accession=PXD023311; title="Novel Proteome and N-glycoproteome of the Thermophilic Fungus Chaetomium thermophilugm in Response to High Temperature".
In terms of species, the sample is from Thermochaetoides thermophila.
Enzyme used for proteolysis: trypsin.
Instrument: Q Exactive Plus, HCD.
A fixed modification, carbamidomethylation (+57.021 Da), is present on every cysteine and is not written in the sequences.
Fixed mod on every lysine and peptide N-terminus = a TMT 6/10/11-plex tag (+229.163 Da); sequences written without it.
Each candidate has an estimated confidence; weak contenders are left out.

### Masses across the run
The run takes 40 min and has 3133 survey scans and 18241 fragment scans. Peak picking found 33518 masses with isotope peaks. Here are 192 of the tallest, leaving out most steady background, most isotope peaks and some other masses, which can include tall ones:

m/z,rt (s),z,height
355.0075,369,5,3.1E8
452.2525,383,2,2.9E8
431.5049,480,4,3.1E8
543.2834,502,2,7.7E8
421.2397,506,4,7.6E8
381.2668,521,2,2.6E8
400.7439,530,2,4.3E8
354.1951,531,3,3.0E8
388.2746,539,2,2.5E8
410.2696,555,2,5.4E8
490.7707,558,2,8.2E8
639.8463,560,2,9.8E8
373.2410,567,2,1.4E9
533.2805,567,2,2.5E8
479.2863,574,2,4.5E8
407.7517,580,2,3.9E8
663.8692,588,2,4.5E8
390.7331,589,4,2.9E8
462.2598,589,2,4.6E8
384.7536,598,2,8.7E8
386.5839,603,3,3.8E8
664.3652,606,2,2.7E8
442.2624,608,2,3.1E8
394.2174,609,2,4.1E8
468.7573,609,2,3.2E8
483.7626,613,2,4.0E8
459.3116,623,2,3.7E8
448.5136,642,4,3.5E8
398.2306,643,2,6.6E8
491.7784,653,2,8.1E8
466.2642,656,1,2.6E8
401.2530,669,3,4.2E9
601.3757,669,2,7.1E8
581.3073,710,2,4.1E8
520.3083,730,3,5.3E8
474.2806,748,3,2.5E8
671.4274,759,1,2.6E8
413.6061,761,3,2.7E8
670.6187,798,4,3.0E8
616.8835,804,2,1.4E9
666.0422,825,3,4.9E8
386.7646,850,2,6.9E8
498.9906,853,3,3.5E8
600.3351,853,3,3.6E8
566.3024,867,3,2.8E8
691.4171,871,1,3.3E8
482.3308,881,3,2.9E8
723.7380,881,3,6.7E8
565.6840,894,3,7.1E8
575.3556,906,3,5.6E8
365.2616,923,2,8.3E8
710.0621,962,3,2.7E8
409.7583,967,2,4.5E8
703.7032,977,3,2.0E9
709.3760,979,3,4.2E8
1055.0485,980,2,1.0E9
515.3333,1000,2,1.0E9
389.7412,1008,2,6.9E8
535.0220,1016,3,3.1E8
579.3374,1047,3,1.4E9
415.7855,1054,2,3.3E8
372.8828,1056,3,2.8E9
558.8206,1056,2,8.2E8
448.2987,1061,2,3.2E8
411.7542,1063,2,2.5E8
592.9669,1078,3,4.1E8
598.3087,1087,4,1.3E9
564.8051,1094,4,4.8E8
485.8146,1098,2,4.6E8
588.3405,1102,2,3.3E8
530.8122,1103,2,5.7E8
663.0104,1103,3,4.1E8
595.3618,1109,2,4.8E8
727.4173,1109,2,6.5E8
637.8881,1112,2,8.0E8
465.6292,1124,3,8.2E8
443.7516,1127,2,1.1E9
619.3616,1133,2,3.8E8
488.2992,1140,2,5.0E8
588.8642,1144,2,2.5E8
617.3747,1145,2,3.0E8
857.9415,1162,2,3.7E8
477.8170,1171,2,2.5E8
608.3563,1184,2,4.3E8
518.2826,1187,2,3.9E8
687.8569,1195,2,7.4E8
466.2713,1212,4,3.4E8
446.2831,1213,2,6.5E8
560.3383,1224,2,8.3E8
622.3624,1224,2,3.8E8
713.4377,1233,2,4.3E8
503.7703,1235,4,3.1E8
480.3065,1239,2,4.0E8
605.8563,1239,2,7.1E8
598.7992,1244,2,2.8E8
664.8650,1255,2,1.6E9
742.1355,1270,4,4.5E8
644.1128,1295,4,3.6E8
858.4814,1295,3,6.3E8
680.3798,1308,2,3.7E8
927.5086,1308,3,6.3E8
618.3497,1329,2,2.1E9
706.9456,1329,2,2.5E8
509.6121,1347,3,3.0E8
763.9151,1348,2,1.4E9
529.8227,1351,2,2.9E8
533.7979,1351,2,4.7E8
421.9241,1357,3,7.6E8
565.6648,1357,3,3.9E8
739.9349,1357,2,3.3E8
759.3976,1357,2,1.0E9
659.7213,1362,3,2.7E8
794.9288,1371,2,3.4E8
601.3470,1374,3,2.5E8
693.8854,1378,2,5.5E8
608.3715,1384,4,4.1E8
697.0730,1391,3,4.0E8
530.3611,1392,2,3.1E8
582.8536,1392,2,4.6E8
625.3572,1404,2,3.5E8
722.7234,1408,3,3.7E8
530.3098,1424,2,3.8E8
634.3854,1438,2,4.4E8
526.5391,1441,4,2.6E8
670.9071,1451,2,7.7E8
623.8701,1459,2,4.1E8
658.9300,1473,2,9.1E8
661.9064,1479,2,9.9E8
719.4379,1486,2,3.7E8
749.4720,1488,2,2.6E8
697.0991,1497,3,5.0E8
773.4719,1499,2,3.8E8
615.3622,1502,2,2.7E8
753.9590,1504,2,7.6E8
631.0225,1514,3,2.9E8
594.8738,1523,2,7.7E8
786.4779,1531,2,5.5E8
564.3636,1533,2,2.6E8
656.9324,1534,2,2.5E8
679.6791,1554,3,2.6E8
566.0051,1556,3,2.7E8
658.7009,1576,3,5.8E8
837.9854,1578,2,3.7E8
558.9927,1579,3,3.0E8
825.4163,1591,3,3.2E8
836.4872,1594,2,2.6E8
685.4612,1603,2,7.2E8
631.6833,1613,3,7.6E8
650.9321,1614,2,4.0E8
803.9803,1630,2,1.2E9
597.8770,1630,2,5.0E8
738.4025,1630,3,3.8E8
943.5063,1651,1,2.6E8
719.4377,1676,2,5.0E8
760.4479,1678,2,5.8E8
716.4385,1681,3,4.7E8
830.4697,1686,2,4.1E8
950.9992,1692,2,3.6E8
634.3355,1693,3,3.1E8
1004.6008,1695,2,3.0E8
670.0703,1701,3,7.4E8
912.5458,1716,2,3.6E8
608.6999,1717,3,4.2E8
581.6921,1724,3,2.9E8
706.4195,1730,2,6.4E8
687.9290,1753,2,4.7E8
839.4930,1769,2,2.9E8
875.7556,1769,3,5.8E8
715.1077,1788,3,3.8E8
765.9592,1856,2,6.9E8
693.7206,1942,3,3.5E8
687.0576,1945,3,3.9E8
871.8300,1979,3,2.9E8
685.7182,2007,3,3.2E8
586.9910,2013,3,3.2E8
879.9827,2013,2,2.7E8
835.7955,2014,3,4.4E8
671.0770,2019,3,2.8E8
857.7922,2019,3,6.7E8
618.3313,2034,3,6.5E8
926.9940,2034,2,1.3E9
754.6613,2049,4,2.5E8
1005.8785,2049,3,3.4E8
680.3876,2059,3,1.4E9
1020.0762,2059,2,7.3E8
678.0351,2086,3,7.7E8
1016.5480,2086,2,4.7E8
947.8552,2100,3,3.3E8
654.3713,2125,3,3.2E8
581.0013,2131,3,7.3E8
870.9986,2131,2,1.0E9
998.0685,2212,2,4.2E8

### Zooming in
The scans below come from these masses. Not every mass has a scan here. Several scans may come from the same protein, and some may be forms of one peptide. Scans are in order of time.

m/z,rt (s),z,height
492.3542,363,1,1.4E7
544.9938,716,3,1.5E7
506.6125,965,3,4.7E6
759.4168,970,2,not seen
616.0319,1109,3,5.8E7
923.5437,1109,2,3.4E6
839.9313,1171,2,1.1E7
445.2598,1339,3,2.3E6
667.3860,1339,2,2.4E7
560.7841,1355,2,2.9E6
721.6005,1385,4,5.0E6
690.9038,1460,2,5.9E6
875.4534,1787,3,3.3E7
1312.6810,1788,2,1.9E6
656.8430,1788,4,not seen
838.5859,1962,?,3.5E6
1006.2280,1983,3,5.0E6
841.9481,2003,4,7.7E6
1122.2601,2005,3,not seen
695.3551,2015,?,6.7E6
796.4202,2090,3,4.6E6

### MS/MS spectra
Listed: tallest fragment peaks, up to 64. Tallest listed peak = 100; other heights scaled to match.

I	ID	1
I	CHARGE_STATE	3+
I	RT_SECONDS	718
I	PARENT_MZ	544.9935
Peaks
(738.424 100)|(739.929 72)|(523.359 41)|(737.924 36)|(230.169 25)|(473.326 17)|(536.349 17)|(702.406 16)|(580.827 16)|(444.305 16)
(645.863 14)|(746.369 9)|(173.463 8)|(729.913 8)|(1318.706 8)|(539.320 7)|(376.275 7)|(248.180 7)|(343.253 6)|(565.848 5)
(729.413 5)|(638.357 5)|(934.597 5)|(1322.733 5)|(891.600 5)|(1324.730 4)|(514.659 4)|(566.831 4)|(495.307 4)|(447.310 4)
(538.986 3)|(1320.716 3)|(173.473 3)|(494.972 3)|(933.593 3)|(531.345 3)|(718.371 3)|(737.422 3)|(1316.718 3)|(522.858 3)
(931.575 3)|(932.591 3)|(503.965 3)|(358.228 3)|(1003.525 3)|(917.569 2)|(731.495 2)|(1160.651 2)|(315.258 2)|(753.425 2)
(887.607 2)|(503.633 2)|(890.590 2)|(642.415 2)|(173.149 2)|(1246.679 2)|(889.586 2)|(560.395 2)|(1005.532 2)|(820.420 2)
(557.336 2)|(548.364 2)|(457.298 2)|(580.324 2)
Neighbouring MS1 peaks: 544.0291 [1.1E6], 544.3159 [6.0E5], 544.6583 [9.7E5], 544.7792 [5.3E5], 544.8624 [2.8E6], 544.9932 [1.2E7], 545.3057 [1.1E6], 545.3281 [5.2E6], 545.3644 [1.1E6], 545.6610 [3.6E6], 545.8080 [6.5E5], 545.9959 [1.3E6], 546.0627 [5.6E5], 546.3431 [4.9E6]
Annotated peaks:
mz,ion
230.169,cleaved tag
315.258,a1
343.253,b1
376.275,y1
444.305,y4++
473.326,y2
538.986,prec-H2O+++
539.320,prec-NH3+++
557.336,y6-NH3++
565.848,y6++
580.827,b6++
645.863,y7++
718.371,a4
746.369,b4
887.607,y4
1160.651,b6
Leading candidate: LCNEGKPK
Assignment confidence: 99%
Source protein: Alpha-aminoadipate reductase (CTHT_0055440, G0SC05, Chaetomium thermophilum)

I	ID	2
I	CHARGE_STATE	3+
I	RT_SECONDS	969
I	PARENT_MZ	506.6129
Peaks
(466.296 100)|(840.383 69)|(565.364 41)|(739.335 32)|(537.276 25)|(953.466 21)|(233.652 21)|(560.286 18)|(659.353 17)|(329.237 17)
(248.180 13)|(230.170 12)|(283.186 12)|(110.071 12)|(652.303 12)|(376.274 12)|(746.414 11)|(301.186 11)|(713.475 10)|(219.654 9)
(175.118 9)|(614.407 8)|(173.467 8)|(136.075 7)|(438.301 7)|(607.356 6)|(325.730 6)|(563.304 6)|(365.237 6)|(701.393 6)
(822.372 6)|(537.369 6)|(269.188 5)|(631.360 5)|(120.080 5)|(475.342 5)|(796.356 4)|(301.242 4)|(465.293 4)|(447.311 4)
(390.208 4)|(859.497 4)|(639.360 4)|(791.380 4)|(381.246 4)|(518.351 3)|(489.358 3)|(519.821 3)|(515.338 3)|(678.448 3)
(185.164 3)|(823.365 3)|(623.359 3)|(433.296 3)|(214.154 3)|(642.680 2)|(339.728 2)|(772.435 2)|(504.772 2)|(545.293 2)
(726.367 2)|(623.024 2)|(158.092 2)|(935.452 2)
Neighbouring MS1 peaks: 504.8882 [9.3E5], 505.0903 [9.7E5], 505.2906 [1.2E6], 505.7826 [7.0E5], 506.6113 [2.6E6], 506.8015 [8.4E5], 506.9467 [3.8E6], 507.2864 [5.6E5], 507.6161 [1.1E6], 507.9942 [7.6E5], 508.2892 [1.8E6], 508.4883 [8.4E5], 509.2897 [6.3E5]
Annotated peaks:
mz,ion
110.071,Imm-H
120.080,Imm-F
158.092,y1-NH3
175.118,y1
230.170,cleaved tag
233.652,b2++
283.186,b3++
301.242,a1
329.237,b1
339.728,b4++
381.246,b5-H2O++
390.208,y3
438.301,a2
466.296,b2
537.276,y4
537.369,a3
565.364,b3
652.303,y5
678.448,b4
739.335,y6
822.372,y7-H2O
840.383,y7
935.452,y8-H2O
953.466,y8
Leading candidate: VHVITSDFQSR
Assignment confidence: 99%
Source protein: Probable vacuolar protein sorting-associated protein 16 homolog (CTHT_0026760, G0S6M7, Chaetomium thermophilum)

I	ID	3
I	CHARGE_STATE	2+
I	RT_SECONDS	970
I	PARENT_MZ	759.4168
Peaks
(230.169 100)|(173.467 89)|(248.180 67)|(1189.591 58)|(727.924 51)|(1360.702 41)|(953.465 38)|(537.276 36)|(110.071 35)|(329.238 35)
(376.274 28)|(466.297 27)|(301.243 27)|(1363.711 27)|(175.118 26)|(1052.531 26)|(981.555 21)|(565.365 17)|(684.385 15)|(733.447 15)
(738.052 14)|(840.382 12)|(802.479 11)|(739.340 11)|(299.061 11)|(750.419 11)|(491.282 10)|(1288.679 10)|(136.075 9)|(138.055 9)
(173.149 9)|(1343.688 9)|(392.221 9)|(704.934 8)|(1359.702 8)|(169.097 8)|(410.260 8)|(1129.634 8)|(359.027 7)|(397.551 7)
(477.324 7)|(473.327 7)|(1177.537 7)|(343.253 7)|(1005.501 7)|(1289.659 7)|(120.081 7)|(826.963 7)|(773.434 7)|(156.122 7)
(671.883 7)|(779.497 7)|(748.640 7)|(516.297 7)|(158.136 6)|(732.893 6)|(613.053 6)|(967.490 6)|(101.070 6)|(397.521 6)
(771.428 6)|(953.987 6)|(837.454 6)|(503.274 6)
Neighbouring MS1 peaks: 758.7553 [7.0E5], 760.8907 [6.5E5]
Same neutral mass as scan 2, in a different charge state and at about the same time. The peaks in common include that scan's b1, b2, b3, y1, y4, y6, y7 and y8.
Annotated peaks:
mz,ion
101.070,Imm-Q
110.071,Imm-H
120.081,Imm-F
175.118,y1
230.169,cleaved tag
301.243,a1
329.238,b1
466.297,b2
491.282,b7++
537.276,y4
565.365,b3
739.340,y6
779.497,b5
840.382,y7
953.465,y8
981.555,b7
1052.531,y9
1189.591,y10
Leading candidate: VHVITSDFQSR
Assignment confidence: 99%
Source protein: Probable vacuolar protein sorting-associated protein 16 homolog (CTHT_0026760, G0S6M7, Chaetomium thermophilum)

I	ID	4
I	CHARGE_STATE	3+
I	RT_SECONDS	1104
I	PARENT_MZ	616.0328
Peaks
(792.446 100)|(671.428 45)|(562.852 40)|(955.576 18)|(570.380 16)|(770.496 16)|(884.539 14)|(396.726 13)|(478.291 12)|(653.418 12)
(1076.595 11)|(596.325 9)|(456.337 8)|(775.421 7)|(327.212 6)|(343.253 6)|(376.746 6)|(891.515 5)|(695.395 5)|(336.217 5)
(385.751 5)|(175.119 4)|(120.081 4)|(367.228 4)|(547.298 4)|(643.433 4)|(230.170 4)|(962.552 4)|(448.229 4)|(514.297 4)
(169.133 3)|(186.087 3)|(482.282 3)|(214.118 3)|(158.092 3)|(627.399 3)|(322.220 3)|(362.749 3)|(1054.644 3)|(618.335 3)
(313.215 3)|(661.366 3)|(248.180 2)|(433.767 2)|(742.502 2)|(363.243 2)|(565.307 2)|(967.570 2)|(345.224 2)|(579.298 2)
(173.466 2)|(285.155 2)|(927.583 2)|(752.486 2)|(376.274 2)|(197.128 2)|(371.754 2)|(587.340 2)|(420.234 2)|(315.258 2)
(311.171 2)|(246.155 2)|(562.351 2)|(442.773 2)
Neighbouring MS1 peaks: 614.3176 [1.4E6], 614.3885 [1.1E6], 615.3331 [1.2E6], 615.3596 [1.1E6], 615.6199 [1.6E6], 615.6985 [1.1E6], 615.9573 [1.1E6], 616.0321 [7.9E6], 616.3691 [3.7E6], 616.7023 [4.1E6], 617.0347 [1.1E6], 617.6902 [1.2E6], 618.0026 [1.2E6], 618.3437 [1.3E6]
Annotated peaks:
mz,ion
158.092,y1-NH3
169.133,internal-VP-CO
175.119,y1
186.087,internal-NA
197.128,internal-VP
214.118,internal-VN
230.170,cleaved tag
246.155,y2
285.155,internal-VNA
311.171,internal-PVN
315.258,a1
327.212,y3-H2O
343.253,b1
345.224,y3
396.726,y7++
448.229,internal-PVNH
456.337,b2
482.282,y4
547.298,internal-PVNHV
570.380,b3
579.298,y5-NH3
596.325,y5
618.335,internal-PVNHVA
643.433,a4
653.418,b4-H2O
671.428,b4
695.395,y6
742.502,a5
752.486,b5-H2O
770.496,b5
775.421,y7-NH3
792.446,y7
884.539,b6
891.515,y8
927.583,a7
955.576,b7
962.552,y9
1054.644,b8
1076.595,y10
Leading candidate: IINTVNAVPVNHVAR
Assignment confidence: 99%
Source protein: Alpha-aminoadipate reductase (CTHT_0055440, G0SC05, Chaetomium thermophilum)

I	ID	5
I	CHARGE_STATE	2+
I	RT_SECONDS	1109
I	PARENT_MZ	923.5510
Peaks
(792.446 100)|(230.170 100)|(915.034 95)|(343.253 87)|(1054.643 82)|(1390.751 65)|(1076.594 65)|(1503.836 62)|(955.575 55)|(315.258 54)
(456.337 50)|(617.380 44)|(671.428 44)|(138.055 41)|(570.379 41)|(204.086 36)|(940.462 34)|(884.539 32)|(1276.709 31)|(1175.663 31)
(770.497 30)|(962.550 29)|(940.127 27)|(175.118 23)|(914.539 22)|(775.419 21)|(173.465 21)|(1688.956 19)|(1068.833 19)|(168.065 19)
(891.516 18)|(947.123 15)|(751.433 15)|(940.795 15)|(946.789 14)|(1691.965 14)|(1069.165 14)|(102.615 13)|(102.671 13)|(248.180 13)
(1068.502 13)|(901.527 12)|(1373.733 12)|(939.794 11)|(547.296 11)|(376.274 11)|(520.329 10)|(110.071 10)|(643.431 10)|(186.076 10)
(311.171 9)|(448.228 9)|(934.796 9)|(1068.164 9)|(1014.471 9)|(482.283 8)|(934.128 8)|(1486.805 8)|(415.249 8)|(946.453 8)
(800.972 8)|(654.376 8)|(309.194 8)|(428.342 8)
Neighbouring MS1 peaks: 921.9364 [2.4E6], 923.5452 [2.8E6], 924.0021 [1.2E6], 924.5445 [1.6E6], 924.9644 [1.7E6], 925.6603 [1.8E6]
Same neutral mass as scan 4, at another charge and at about the same time. Recurring here: that scan's b7, b8, y1, y4, y7, y8, y9 and y10.
Annotated peaks:
mz,ion
110.071,Imm-H
175.118,y1
230.170,cleaved tag
311.171,internal-PVN
315.258,a1
343.253,b1
428.342,a2
448.228,internal-PVNH
456.337,b2
482.283,y4
547.296,internal-PVNHV
570.379,b3
643.431,a4
671.428,b4
751.433,b12++
770.497,b5
775.419,y7-NH3
792.446,y7
800.972,b13++
884.539,b6
891.516,y8
914.539,prec-H2O++
915.034,prec-NH3++
955.575,b7
962.550,y9
1054.643,b8
1076.594,y10
1175.663,y11
1276.709,y12
1373.733,y13-NH3
1390.751,y13
1486.805,y14-NH3
1503.836,y14
Leading candidate: IINTVNAVPVNHVAR
Assignment confidence: 90%
Source protein: Alpha-aminoadipate reductase (CTHT_0055440, G0SC05, Chaetomium thermophilum)

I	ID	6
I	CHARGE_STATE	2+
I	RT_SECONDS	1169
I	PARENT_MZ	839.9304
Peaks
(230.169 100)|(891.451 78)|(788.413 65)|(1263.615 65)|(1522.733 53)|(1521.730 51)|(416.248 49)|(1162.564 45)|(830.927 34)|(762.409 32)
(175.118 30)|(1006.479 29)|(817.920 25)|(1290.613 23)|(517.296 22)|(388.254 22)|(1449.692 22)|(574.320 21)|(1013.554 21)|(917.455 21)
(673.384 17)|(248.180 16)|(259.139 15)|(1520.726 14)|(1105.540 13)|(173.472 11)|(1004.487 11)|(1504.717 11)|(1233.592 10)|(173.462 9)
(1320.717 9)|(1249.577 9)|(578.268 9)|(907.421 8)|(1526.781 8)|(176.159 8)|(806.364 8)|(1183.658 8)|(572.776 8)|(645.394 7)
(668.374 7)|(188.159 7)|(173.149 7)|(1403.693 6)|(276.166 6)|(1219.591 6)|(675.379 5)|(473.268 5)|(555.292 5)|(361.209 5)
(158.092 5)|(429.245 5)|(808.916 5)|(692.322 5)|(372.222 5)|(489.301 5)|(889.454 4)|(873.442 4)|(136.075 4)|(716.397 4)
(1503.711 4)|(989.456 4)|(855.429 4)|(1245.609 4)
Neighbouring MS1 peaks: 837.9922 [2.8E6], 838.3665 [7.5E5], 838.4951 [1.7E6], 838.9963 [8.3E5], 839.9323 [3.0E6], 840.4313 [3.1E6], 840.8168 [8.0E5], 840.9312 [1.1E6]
Annotated peaks:
mz,ion
158.092,y1-NH3
175.118,y1
230.169,cleaved tag
259.139,y2-NH3
276.166,y2
372.222,y3-NH3
388.254,a1
416.248,b1
429.245,y4-NH3
489.301,a2
517.296,b2
572.776,y12-H2O++
574.320,b3
645.394,a4
673.384,b4
675.379,y7
762.409,y8
788.413,b5
830.927,prec-H2O++
873.442,y9-H2O
889.454,a6
891.451,y9
917.455,b6
989.456,y10-NH3
1004.487,b7
1006.479,y10
1105.540,b8
1162.564,b9
1233.592,b10
1245.609,y13-H2O
1263.615,y13
1290.613,b11
1403.693,b12
Leading candidate: WTGVDESTGAGITR
Assignment confidence: 99%
Source protein: Alpha-aminoadipate reductase (CTHT_0055440, G0SC05, Chaetomium thermophilum)

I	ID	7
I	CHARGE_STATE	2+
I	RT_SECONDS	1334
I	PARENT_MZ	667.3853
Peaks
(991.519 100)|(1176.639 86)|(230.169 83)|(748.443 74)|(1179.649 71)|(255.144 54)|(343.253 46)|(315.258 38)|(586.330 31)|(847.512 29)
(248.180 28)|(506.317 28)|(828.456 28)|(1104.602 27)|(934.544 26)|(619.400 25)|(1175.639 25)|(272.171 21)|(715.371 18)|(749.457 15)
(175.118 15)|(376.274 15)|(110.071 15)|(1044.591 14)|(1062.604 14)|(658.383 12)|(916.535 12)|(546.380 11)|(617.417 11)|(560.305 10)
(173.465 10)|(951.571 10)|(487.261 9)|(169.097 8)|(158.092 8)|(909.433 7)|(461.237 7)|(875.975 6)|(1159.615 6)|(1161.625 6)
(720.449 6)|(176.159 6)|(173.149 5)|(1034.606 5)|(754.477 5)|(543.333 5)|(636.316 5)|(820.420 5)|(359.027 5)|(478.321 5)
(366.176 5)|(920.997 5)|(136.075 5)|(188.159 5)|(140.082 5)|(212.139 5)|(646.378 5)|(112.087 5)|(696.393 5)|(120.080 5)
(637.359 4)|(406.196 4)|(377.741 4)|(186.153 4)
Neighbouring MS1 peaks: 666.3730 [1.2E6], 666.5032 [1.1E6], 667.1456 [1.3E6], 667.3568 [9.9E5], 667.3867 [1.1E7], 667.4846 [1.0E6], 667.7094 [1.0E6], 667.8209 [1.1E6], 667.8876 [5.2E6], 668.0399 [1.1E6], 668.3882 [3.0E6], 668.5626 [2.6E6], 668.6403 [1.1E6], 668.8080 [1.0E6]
Annotated peaks:
mz,ion
112.087,Imm-R-NH3
136.075,Imm-Y
158.092,y1-NH3
175.118,y1
230.169,cleaved tag
255.144,y2-NH3
272.171,y2
315.258,a1
343.253,b1
406.196,internal-YLE
478.321,a2
487.261,y4
506.317,b2
586.330,y5
619.400,b3
658.383,prec-H2O++
715.371,y6
720.449,a4
748.443,b4
828.456,y7
847.512,b5
916.535,b6-H2O
934.544,b6
991.519,y8
1034.606,a7
1044.591,b7-H2O
1062.604,b7
Leading candidate: IYLEVSQPR
Assignment confidence: 99%
Source protein: Alpha-aminoadipate reductase (CTHT_0055440, G0SC05, Chaetomium thermophilum)

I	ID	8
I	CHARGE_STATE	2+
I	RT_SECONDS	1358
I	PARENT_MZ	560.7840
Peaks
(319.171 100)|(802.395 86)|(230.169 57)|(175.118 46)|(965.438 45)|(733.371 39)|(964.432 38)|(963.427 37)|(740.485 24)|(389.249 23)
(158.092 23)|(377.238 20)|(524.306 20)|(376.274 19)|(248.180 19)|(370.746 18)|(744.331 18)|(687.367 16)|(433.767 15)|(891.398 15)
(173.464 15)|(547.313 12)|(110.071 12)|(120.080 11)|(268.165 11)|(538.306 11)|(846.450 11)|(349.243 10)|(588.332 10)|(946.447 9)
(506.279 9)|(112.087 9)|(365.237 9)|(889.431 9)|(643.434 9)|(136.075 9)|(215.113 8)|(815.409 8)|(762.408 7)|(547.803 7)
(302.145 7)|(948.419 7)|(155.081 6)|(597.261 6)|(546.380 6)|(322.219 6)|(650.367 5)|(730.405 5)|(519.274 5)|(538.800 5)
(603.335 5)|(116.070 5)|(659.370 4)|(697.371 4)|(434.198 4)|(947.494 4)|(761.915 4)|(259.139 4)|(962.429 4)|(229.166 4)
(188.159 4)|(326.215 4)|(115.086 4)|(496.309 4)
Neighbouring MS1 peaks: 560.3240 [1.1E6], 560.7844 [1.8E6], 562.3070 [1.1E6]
Annotated peaks:
mz,ion
112.087,Imm-R-NH3
120.080,Imm-F
136.075,Imm-Y
158.092,y1-NH3
175.118,y1
215.113,y2-NH3
230.169,cleaved tag
302.145,y3-NH3
319.171,y3
349.243,a1
377.238,b1
434.198,y4
496.309,a2
524.306,b2
597.261,y5
659.370,a3
687.367,b3
744.331,y6
802.395,b4
889.431,b5
946.447,b6
Leading candidate: FFYDSGR
Assignment confidence: 99%
Source protein: Probable vacuolar protein sorting-associated protein 16 homolog (CTHT_0026760, G0S6M7, Chaetomium thermophilum)

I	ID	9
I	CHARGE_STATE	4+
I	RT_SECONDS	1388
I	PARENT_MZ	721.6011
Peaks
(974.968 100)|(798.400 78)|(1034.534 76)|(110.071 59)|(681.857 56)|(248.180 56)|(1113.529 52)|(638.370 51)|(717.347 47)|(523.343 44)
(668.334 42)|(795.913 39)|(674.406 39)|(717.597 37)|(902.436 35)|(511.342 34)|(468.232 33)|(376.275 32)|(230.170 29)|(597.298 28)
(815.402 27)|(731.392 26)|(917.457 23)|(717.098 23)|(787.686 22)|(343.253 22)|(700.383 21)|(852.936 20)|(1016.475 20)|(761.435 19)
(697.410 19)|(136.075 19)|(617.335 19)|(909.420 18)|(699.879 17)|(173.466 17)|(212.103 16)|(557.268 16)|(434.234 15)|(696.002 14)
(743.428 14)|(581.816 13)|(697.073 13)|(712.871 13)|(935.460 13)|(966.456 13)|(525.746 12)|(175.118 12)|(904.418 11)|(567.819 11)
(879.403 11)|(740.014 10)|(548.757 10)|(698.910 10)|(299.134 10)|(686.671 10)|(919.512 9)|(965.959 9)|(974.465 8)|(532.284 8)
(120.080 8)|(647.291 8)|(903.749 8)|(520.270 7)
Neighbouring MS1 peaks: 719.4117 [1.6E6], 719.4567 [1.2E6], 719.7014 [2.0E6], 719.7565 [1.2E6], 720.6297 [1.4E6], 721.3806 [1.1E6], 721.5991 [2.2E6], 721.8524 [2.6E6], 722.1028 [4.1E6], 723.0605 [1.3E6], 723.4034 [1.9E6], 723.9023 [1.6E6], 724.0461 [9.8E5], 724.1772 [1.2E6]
Annotated peaks: no assignments
Leading candidate: not identified

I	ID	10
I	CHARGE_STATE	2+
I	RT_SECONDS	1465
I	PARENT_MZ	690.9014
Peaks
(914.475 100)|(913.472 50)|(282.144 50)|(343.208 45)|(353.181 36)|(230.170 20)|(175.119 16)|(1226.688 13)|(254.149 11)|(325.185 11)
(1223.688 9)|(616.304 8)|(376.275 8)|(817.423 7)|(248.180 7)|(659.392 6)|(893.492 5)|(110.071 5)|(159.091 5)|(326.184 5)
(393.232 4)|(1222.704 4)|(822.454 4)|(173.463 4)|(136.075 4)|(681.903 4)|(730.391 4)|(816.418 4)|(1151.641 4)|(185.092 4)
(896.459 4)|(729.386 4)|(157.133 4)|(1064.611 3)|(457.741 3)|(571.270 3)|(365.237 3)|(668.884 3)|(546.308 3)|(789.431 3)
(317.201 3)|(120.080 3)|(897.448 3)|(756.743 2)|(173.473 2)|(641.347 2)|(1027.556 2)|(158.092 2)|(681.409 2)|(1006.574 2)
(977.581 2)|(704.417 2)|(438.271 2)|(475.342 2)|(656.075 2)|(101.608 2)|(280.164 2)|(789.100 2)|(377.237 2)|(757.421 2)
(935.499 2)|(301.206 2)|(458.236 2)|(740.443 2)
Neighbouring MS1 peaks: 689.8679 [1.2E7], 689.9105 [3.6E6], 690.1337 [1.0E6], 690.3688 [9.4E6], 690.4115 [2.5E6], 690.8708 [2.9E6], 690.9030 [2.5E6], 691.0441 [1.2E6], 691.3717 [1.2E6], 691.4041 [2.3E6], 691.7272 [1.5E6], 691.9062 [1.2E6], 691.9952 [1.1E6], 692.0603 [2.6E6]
Annotated peaks:
mz,ion
136.075,Imm-Y
158.092,y1-NH3
175.119,y1
230.170,cleaved tag
317.201,b1
546.308,b4
659.392,b5
681.903,prec-H2O++
822.454,b6
893.492,b7
977.581,y9
1006.574,b8
1064.611,y10
Leading candidate: SSAALYALTVR
Assignment confidence: 90%
Source protein: SET domain-containing protein (CTHT_0055420, G0SC03, Chaetomium thermophilum)

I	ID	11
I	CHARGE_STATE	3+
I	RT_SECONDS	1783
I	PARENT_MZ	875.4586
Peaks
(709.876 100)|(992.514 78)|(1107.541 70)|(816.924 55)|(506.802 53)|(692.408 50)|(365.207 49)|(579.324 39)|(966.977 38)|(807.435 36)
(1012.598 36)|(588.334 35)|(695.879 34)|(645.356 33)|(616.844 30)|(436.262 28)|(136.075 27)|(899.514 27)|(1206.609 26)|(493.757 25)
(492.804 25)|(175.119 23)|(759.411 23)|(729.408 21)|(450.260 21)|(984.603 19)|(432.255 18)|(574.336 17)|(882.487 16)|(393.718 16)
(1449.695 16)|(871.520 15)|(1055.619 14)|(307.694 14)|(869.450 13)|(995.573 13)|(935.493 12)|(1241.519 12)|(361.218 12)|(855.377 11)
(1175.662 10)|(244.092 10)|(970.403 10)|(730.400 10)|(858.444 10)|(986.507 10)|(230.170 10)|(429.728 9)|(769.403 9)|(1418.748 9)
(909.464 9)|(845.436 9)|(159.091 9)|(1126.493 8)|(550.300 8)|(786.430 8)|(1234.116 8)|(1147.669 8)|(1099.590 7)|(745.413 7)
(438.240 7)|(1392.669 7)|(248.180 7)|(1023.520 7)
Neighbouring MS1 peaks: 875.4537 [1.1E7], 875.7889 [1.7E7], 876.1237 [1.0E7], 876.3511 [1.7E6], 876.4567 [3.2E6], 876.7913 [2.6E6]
Annotated peaks:
mz,ion
136.075,Imm-Y
175.119,y1
230.170,cleaved tag
244.092,internal-QD
307.694,b3++
361.218,y3
365.207,b4++
393.718,b5++
432.255,y4
450.260,b6++
506.802,b7++
579.324,y5
588.334,b8++
616.844,b9++
645.356,b10++
692.408,y6
709.876,b11++
729.408,b4
759.411,b12++
769.403,b5-NH3
786.430,b5
807.435,y7
816.924,b13++
845.436,b14++
869.450,prec-H2O+++
871.520,a6
882.487,b6-NH3
899.514,b6
909.464,b15++
935.493,y8
966.977,b16++
984.603,a7
992.514,y9
995.573,b7-NH3
1012.598,b7
1023.520,b17++
1107.541,y10
1147.669,a8
1175.662,b8
1206.609,y11
1392.669,y13
1418.748,b11
1449.695,y14
Leading candidate: LRDDGILYGGEVDGQDIFASVR
Assignment confidence: 90%
Source protein: Alpha-aminoadipate reductase (CTHT_0055440, G0SC05, Chaetomium thermophilum)

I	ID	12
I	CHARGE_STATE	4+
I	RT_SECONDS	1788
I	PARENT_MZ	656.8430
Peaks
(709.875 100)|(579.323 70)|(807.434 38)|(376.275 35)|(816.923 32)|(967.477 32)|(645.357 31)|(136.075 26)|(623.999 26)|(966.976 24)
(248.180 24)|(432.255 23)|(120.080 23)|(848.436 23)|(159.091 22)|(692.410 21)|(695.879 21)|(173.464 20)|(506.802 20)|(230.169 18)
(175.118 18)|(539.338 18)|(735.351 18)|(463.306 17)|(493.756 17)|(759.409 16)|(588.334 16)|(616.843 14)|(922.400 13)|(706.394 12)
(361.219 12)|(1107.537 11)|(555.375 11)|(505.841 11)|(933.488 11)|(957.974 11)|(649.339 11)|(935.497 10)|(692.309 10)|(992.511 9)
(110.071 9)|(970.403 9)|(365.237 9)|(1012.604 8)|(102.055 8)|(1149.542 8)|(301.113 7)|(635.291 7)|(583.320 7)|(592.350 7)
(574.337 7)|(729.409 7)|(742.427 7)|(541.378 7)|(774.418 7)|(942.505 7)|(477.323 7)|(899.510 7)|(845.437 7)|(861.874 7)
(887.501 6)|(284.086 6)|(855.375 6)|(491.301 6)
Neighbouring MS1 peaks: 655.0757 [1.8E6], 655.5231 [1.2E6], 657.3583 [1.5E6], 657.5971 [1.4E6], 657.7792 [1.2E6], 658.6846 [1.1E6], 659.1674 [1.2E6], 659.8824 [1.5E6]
Same neutral mass as scan 11, at another charge and at about the same time. The peaks in common include scan 11's y3, y4, y5, y6, y7, y8, y9 and y10.
Annotated peaks:
mz,ion
102.055,Imm-E
120.080,Imm-F
136.075,Imm-Y
175.118,y1
230.169,cleaved tag
301.113,internal-DGQ
361.219,y3
432.255,y4
506.802,b7++
579.323,y5
588.334,b8++
616.843,b9++
645.357,b10++
692.410,y6
709.875,b11++
729.409,b4
759.409,b12++
807.434,y7
816.923,b13++
845.437,b14++
899.510,b6
935.497,y8
957.974,b16-H2O++
966.976,b16++
967.477,b16++ iso1
992.511,y9
1012.604,b7
1107.537,y10
Leading candidate: LRDDGILYGGEVDGQDIFASVR
Assignment confidence: 99%
Source protein: Alpha-aminoadipate reductase (CTHT_0055440, G0SC05, Chaetomium thermophilum)
Probably co-isolated: DGTTMLWDLNESK (3+), giving y1 376.275, y2 463.306, y3 592.350, y4 706.394, b5 735.351, b6 848.436, b8 1149.542

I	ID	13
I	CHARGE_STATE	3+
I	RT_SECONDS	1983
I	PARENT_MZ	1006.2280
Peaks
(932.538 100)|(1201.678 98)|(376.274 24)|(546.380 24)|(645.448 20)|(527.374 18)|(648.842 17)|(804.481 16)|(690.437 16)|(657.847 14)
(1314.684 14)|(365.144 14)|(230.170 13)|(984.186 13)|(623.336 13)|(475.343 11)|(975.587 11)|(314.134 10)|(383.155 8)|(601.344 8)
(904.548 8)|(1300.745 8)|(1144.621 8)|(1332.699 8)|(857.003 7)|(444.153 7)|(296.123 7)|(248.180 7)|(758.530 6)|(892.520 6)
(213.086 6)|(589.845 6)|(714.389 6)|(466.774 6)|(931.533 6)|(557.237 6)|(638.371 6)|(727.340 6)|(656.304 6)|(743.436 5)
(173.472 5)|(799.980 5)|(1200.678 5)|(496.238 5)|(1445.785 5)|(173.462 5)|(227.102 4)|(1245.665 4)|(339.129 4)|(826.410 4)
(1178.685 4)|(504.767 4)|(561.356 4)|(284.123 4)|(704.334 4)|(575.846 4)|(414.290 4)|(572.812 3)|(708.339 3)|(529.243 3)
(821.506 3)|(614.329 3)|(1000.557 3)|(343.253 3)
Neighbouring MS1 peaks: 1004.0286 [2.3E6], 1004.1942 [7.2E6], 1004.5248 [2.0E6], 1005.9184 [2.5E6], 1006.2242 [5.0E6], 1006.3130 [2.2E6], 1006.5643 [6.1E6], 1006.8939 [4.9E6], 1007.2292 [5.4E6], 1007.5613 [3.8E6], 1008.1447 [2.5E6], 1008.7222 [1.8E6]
Annotated peaks:
mz,ion
213.086,internal-PD
227.102,internal-PE
230.170,cleaved tag
284.123,internal-PEG
296.123,internal-PDT-H2O
314.134,internal-PDT
343.253,b1
376.274,y1
414.290,b2
444.153,internal-PEGC
475.343,y2
527.374,b3
546.380,y3
557.237,internal-PEGCI
601.344,y9++
645.448,y4
656.304,internal-PEGCIV
690.437,b4
758.530,y5
804.481,b5
904.548,a6
932.538,b6
975.587,y7
1000.557,prec-NH3+++
1144.621,b8
1201.678,y9
1245.665,b9
1300.745,y10
1314.684,b10-H2O
1332.699,b10
1445.785,b11
Leading candidate: LAIYNQPDTSILSAVPEGCIVAVK
Assignment confidence: 99%
Source protein: SET domain-containing protein (CTHT_0055420, G0SC03, Chaetomium thermophilum)

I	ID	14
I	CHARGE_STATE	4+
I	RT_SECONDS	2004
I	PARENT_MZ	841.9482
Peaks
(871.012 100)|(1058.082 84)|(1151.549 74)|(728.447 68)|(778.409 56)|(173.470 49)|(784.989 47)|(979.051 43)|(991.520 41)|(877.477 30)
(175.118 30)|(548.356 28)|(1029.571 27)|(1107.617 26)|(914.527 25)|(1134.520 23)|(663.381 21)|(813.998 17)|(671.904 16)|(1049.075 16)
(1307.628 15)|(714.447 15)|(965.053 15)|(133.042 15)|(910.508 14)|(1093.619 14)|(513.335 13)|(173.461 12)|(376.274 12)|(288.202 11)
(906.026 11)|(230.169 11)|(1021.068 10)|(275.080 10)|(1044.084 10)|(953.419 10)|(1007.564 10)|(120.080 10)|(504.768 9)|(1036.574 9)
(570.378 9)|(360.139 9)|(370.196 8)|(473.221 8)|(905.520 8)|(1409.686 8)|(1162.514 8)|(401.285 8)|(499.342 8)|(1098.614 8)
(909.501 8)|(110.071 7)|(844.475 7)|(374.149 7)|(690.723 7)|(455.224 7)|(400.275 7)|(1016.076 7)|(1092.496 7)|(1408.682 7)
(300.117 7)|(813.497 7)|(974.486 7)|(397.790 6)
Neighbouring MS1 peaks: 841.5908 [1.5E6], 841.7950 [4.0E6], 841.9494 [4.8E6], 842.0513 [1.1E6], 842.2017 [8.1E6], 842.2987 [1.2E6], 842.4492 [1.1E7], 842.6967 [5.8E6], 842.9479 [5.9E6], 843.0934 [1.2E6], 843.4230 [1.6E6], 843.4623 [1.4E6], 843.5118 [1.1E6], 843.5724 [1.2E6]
Annotated peaks:
mz,ion
120.080,Imm-F
133.042,Imm-C(cam)
175.118,y1
230.169,cleaved tag
275.080,internal-CN
288.202,y2
374.149,internal-VCN
400.275,b2
401.285,y3
499.342,b3
513.335,b8++
548.356,y4
570.378,b4
663.381,y5
671.904,b11++
728.447,b12++
778.409,y6
784.989,b13++
813.497,b14++
871.012,b15++
877.477,y7
905.520,b16-H2O++
906.026,b16-H2O++ iso1
914.527,b16++
974.486,y8-NH3
979.051,b17++
991.520,y8
1021.068,b18-NH3++
1029.571,b18++
1049.075,b19-H2O++
1058.082,b19++
1098.614,b20-H2O++
1107.617,b20++
1134.520,y9-NH3
1151.549,y9
1307.628,y11
1408.682,y12
1409.686,y12 iso1
Leading candidate: GLVASIVRPGYILGDSETGVCNVDDFLIR
Assignment confidence: 99%
Source protein: Alpha-aminoadipate reductase (CTHT_0055440, G0SC05, Chaetomium thermophilum)

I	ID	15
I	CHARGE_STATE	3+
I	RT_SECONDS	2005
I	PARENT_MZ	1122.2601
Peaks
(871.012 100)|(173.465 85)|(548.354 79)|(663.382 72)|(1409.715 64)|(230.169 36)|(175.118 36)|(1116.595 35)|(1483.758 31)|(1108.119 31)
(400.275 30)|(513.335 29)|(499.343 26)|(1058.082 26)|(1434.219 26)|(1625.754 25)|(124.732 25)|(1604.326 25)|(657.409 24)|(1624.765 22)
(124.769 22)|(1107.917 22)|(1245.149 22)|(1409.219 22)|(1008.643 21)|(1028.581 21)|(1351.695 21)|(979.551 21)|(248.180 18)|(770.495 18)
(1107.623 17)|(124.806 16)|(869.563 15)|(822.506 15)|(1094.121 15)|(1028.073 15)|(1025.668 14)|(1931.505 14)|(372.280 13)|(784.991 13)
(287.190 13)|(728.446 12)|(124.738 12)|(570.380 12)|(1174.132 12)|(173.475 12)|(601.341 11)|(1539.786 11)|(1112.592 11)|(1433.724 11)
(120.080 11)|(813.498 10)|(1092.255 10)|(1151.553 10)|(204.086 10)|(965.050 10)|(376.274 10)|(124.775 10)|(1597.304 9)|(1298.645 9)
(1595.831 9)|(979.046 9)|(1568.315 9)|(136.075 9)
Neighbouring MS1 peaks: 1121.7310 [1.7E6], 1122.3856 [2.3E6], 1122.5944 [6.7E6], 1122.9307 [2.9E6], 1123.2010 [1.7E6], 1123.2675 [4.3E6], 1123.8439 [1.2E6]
Same neutral mass as scan 14, in a different charge state and at about the same time. Recurring here: scan 14's b15++, b17++, b19++, b20++, y1, y4, y5 and y9.
Annotated peaks:
mz,ion
120.080,Imm-F
136.075,Imm-Y
175.118,y1
230.169,cleaved tag
287.190,b1
372.280,a2
400.275,b2
499.343,b3
513.335,b8++
548.354,y4
570.380,b4
657.409,b5
663.382,y5
728.446,b12++
770.495,b6
784.991,b13++
813.498,b14++
869.563,b7
871.012,b15++
979.046,b17++
1008.643,b8-NH3
1025.668,b8
1058.082,b19++
1107.623,b20++
1108.119,b20++ iso1
1116.595,prec-NH3+++
1151.553,y9
1351.695,b24++
1409.219,b25++
1409.715,b25++ iso1
1433.724,y26++
1434.219,y26++ iso1
1539.786,y28++
1595.831,b28++
1624.765,y14
1625.754,y14 iso1
Leading candidate: GLVASIVRPGYILGDSETGVCNVDDFLIR
Assignment confidence: 99%
Source protein: Alpha-aminoadipate reductase (CTHT_0055440, G0SC05, Chaetomium thermophilum)

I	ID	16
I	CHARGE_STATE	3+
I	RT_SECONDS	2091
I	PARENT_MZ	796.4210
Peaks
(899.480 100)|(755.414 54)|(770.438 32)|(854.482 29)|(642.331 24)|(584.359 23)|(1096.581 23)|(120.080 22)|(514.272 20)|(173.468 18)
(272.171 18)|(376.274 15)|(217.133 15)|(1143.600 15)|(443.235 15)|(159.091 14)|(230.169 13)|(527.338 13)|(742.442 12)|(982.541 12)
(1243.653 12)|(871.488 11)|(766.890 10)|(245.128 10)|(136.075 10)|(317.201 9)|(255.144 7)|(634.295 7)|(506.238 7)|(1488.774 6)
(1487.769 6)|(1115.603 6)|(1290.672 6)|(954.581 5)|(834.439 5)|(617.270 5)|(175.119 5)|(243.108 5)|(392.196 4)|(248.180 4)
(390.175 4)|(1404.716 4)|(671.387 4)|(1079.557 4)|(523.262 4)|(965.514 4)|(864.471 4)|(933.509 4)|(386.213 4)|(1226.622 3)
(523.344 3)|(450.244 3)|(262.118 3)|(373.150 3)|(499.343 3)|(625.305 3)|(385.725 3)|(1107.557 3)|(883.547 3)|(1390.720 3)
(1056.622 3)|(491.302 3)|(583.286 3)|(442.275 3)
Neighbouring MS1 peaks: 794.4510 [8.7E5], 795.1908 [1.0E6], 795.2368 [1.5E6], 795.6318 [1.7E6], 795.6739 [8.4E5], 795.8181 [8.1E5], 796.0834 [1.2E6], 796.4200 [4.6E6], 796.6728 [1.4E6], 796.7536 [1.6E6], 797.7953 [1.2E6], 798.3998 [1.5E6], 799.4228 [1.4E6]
Annotated peaks:
mz,ion
120.080,Imm-F
159.091,Imm-W
175.119,y1
217.133,internal-PF-CO
230.169,cleaved tag
243.108,internal-NQ
245.128,internal-PF
255.144,y2-NH3
262.118,internal-FN
272.171,y2
317.201,b1
373.150,internal-GWE
386.213,y3
390.175,internal-FNQ
392.196,internal-PFF
443.235,y4
499.343,a3
506.238,internal-PFFN
514.272,y5
527.338,b3
583.286,internal-PIGWE
584.359,b4
625.305,y6-NH3
634.295,internal-PFFNQ
642.331,y6
742.442,a5
755.414,y7
770.438,b5
854.482,y8
871.488,a6
899.480,b6
965.514,y9-NH3
982.541,y9
1079.557,y10-NH3
1096.581,y10
1115.603,a8
1143.600,b8
1226.622,y11-NH3
1243.653,y11
1290.672,b9
1390.720,y12
1404.716,b10
1487.769,y13
1488.774,y13 iso1
Leading candidate: SPIGWEPFFNQVLQAGNPR via the M+1 peak
Assignment confidence: 99%
Source protein: Probable vacuolar protein sorting-associated protein 16 homolog (CTHT_0026760, G0S6M7, Chaetomium thermophilum)

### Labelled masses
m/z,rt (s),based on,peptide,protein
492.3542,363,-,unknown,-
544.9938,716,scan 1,LCNEGKPK,Alpha-aminoadipate reductase (G0SC05)
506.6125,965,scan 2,VHVITSDFQSR,Probable vacuolar protein sorting-associated protein 16 homolog (G0S6M7)
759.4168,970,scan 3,VHVITSDFQSR,Probable vacuolar protein sorting-associated protein 16 homolog (G0S6M7)
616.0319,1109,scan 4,IINTVNAVPVNHVAR,Alpha-aminoadipate reductase (G0SC05)
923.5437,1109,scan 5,IINTVNAVPVNHVAR,Alpha-aminoadipate reductase (G0SC05)
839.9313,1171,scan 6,WTGVDESTGAGITR,Alpha-aminoadipate reductase (G0SC05)
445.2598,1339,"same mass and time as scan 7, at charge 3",IYLEVSQPR,Alpha-aminoadipate reductase (G0SC05)
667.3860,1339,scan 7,IYLEVSQPR,Alpha-aminoadipate reductase (G0SC05)
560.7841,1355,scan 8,FFYDSGR,Probable vacuolar protein sorting-associated protein 16 homolog (G0S6M7)
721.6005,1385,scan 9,unknown,-
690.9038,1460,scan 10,SSAALYALTVR,SET domain-containing protein (G0SC03)
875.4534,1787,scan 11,LRDDGILYGGEVDGQDIFASVR,Alpha-aminoadipate reductase (G0SC05)
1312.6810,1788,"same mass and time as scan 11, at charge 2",LRDDGILYGGEVDGQDIFASVR,Alpha-aminoadipate reductase (G0SC05)
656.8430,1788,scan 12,LRDDGILYGGEVDGQDIFASVR,Alpha-aminoadipate reductase (G0SC05)
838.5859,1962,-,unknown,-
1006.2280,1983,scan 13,LAIYNQPDTSILSAVPEGCIVAVK,SET domain-containing protein (G0SC03)
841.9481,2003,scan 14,GLVASIVRPGYILGDSETGVCNVDDFLIR,Alpha-aminoadipate reductase (G0SC05)
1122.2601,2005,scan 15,GLVASIVRPGYILGDSETGVCNVDDFLIR,Alpha-aminoadipate reductase (G0SC05)
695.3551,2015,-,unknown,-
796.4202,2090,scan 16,SPIGWEPFFNQVLQAGNPR via the M+1 peak,Probable vacuolar protein sorting-associated protein 16 homolog (G0S6M7)

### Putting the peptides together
- Scans 1, 4, 5, 6, 7, 11, 12, 14 and 15: 6 peptides of Alpha-aminoadipate reductase (CTHT_0055440, G0SC05, Chaetomium thermophilum). These scans cover residues 115-123, 161-182, 876-883, 949-977, 991-1005 and 1112-1125 of its 1176 residues.
- Scans 2, 3, 8 and 16: 3 peptides of Probable vacuolar protein sorting-associated protein 16 homolog (CTHT_0026760, G0S6M7, Chaetomium thermophilum). These scans cover residues 240-250, 293-299 and 728-746 of its 816 residues.
- Scans 10 and 13: 2 peptides of SET domain-containing protein (CTHT_0055420, G0SC03, Chaetomium thermophilum). These scans cover residues 123-146 and 386-396 of its 713 residues.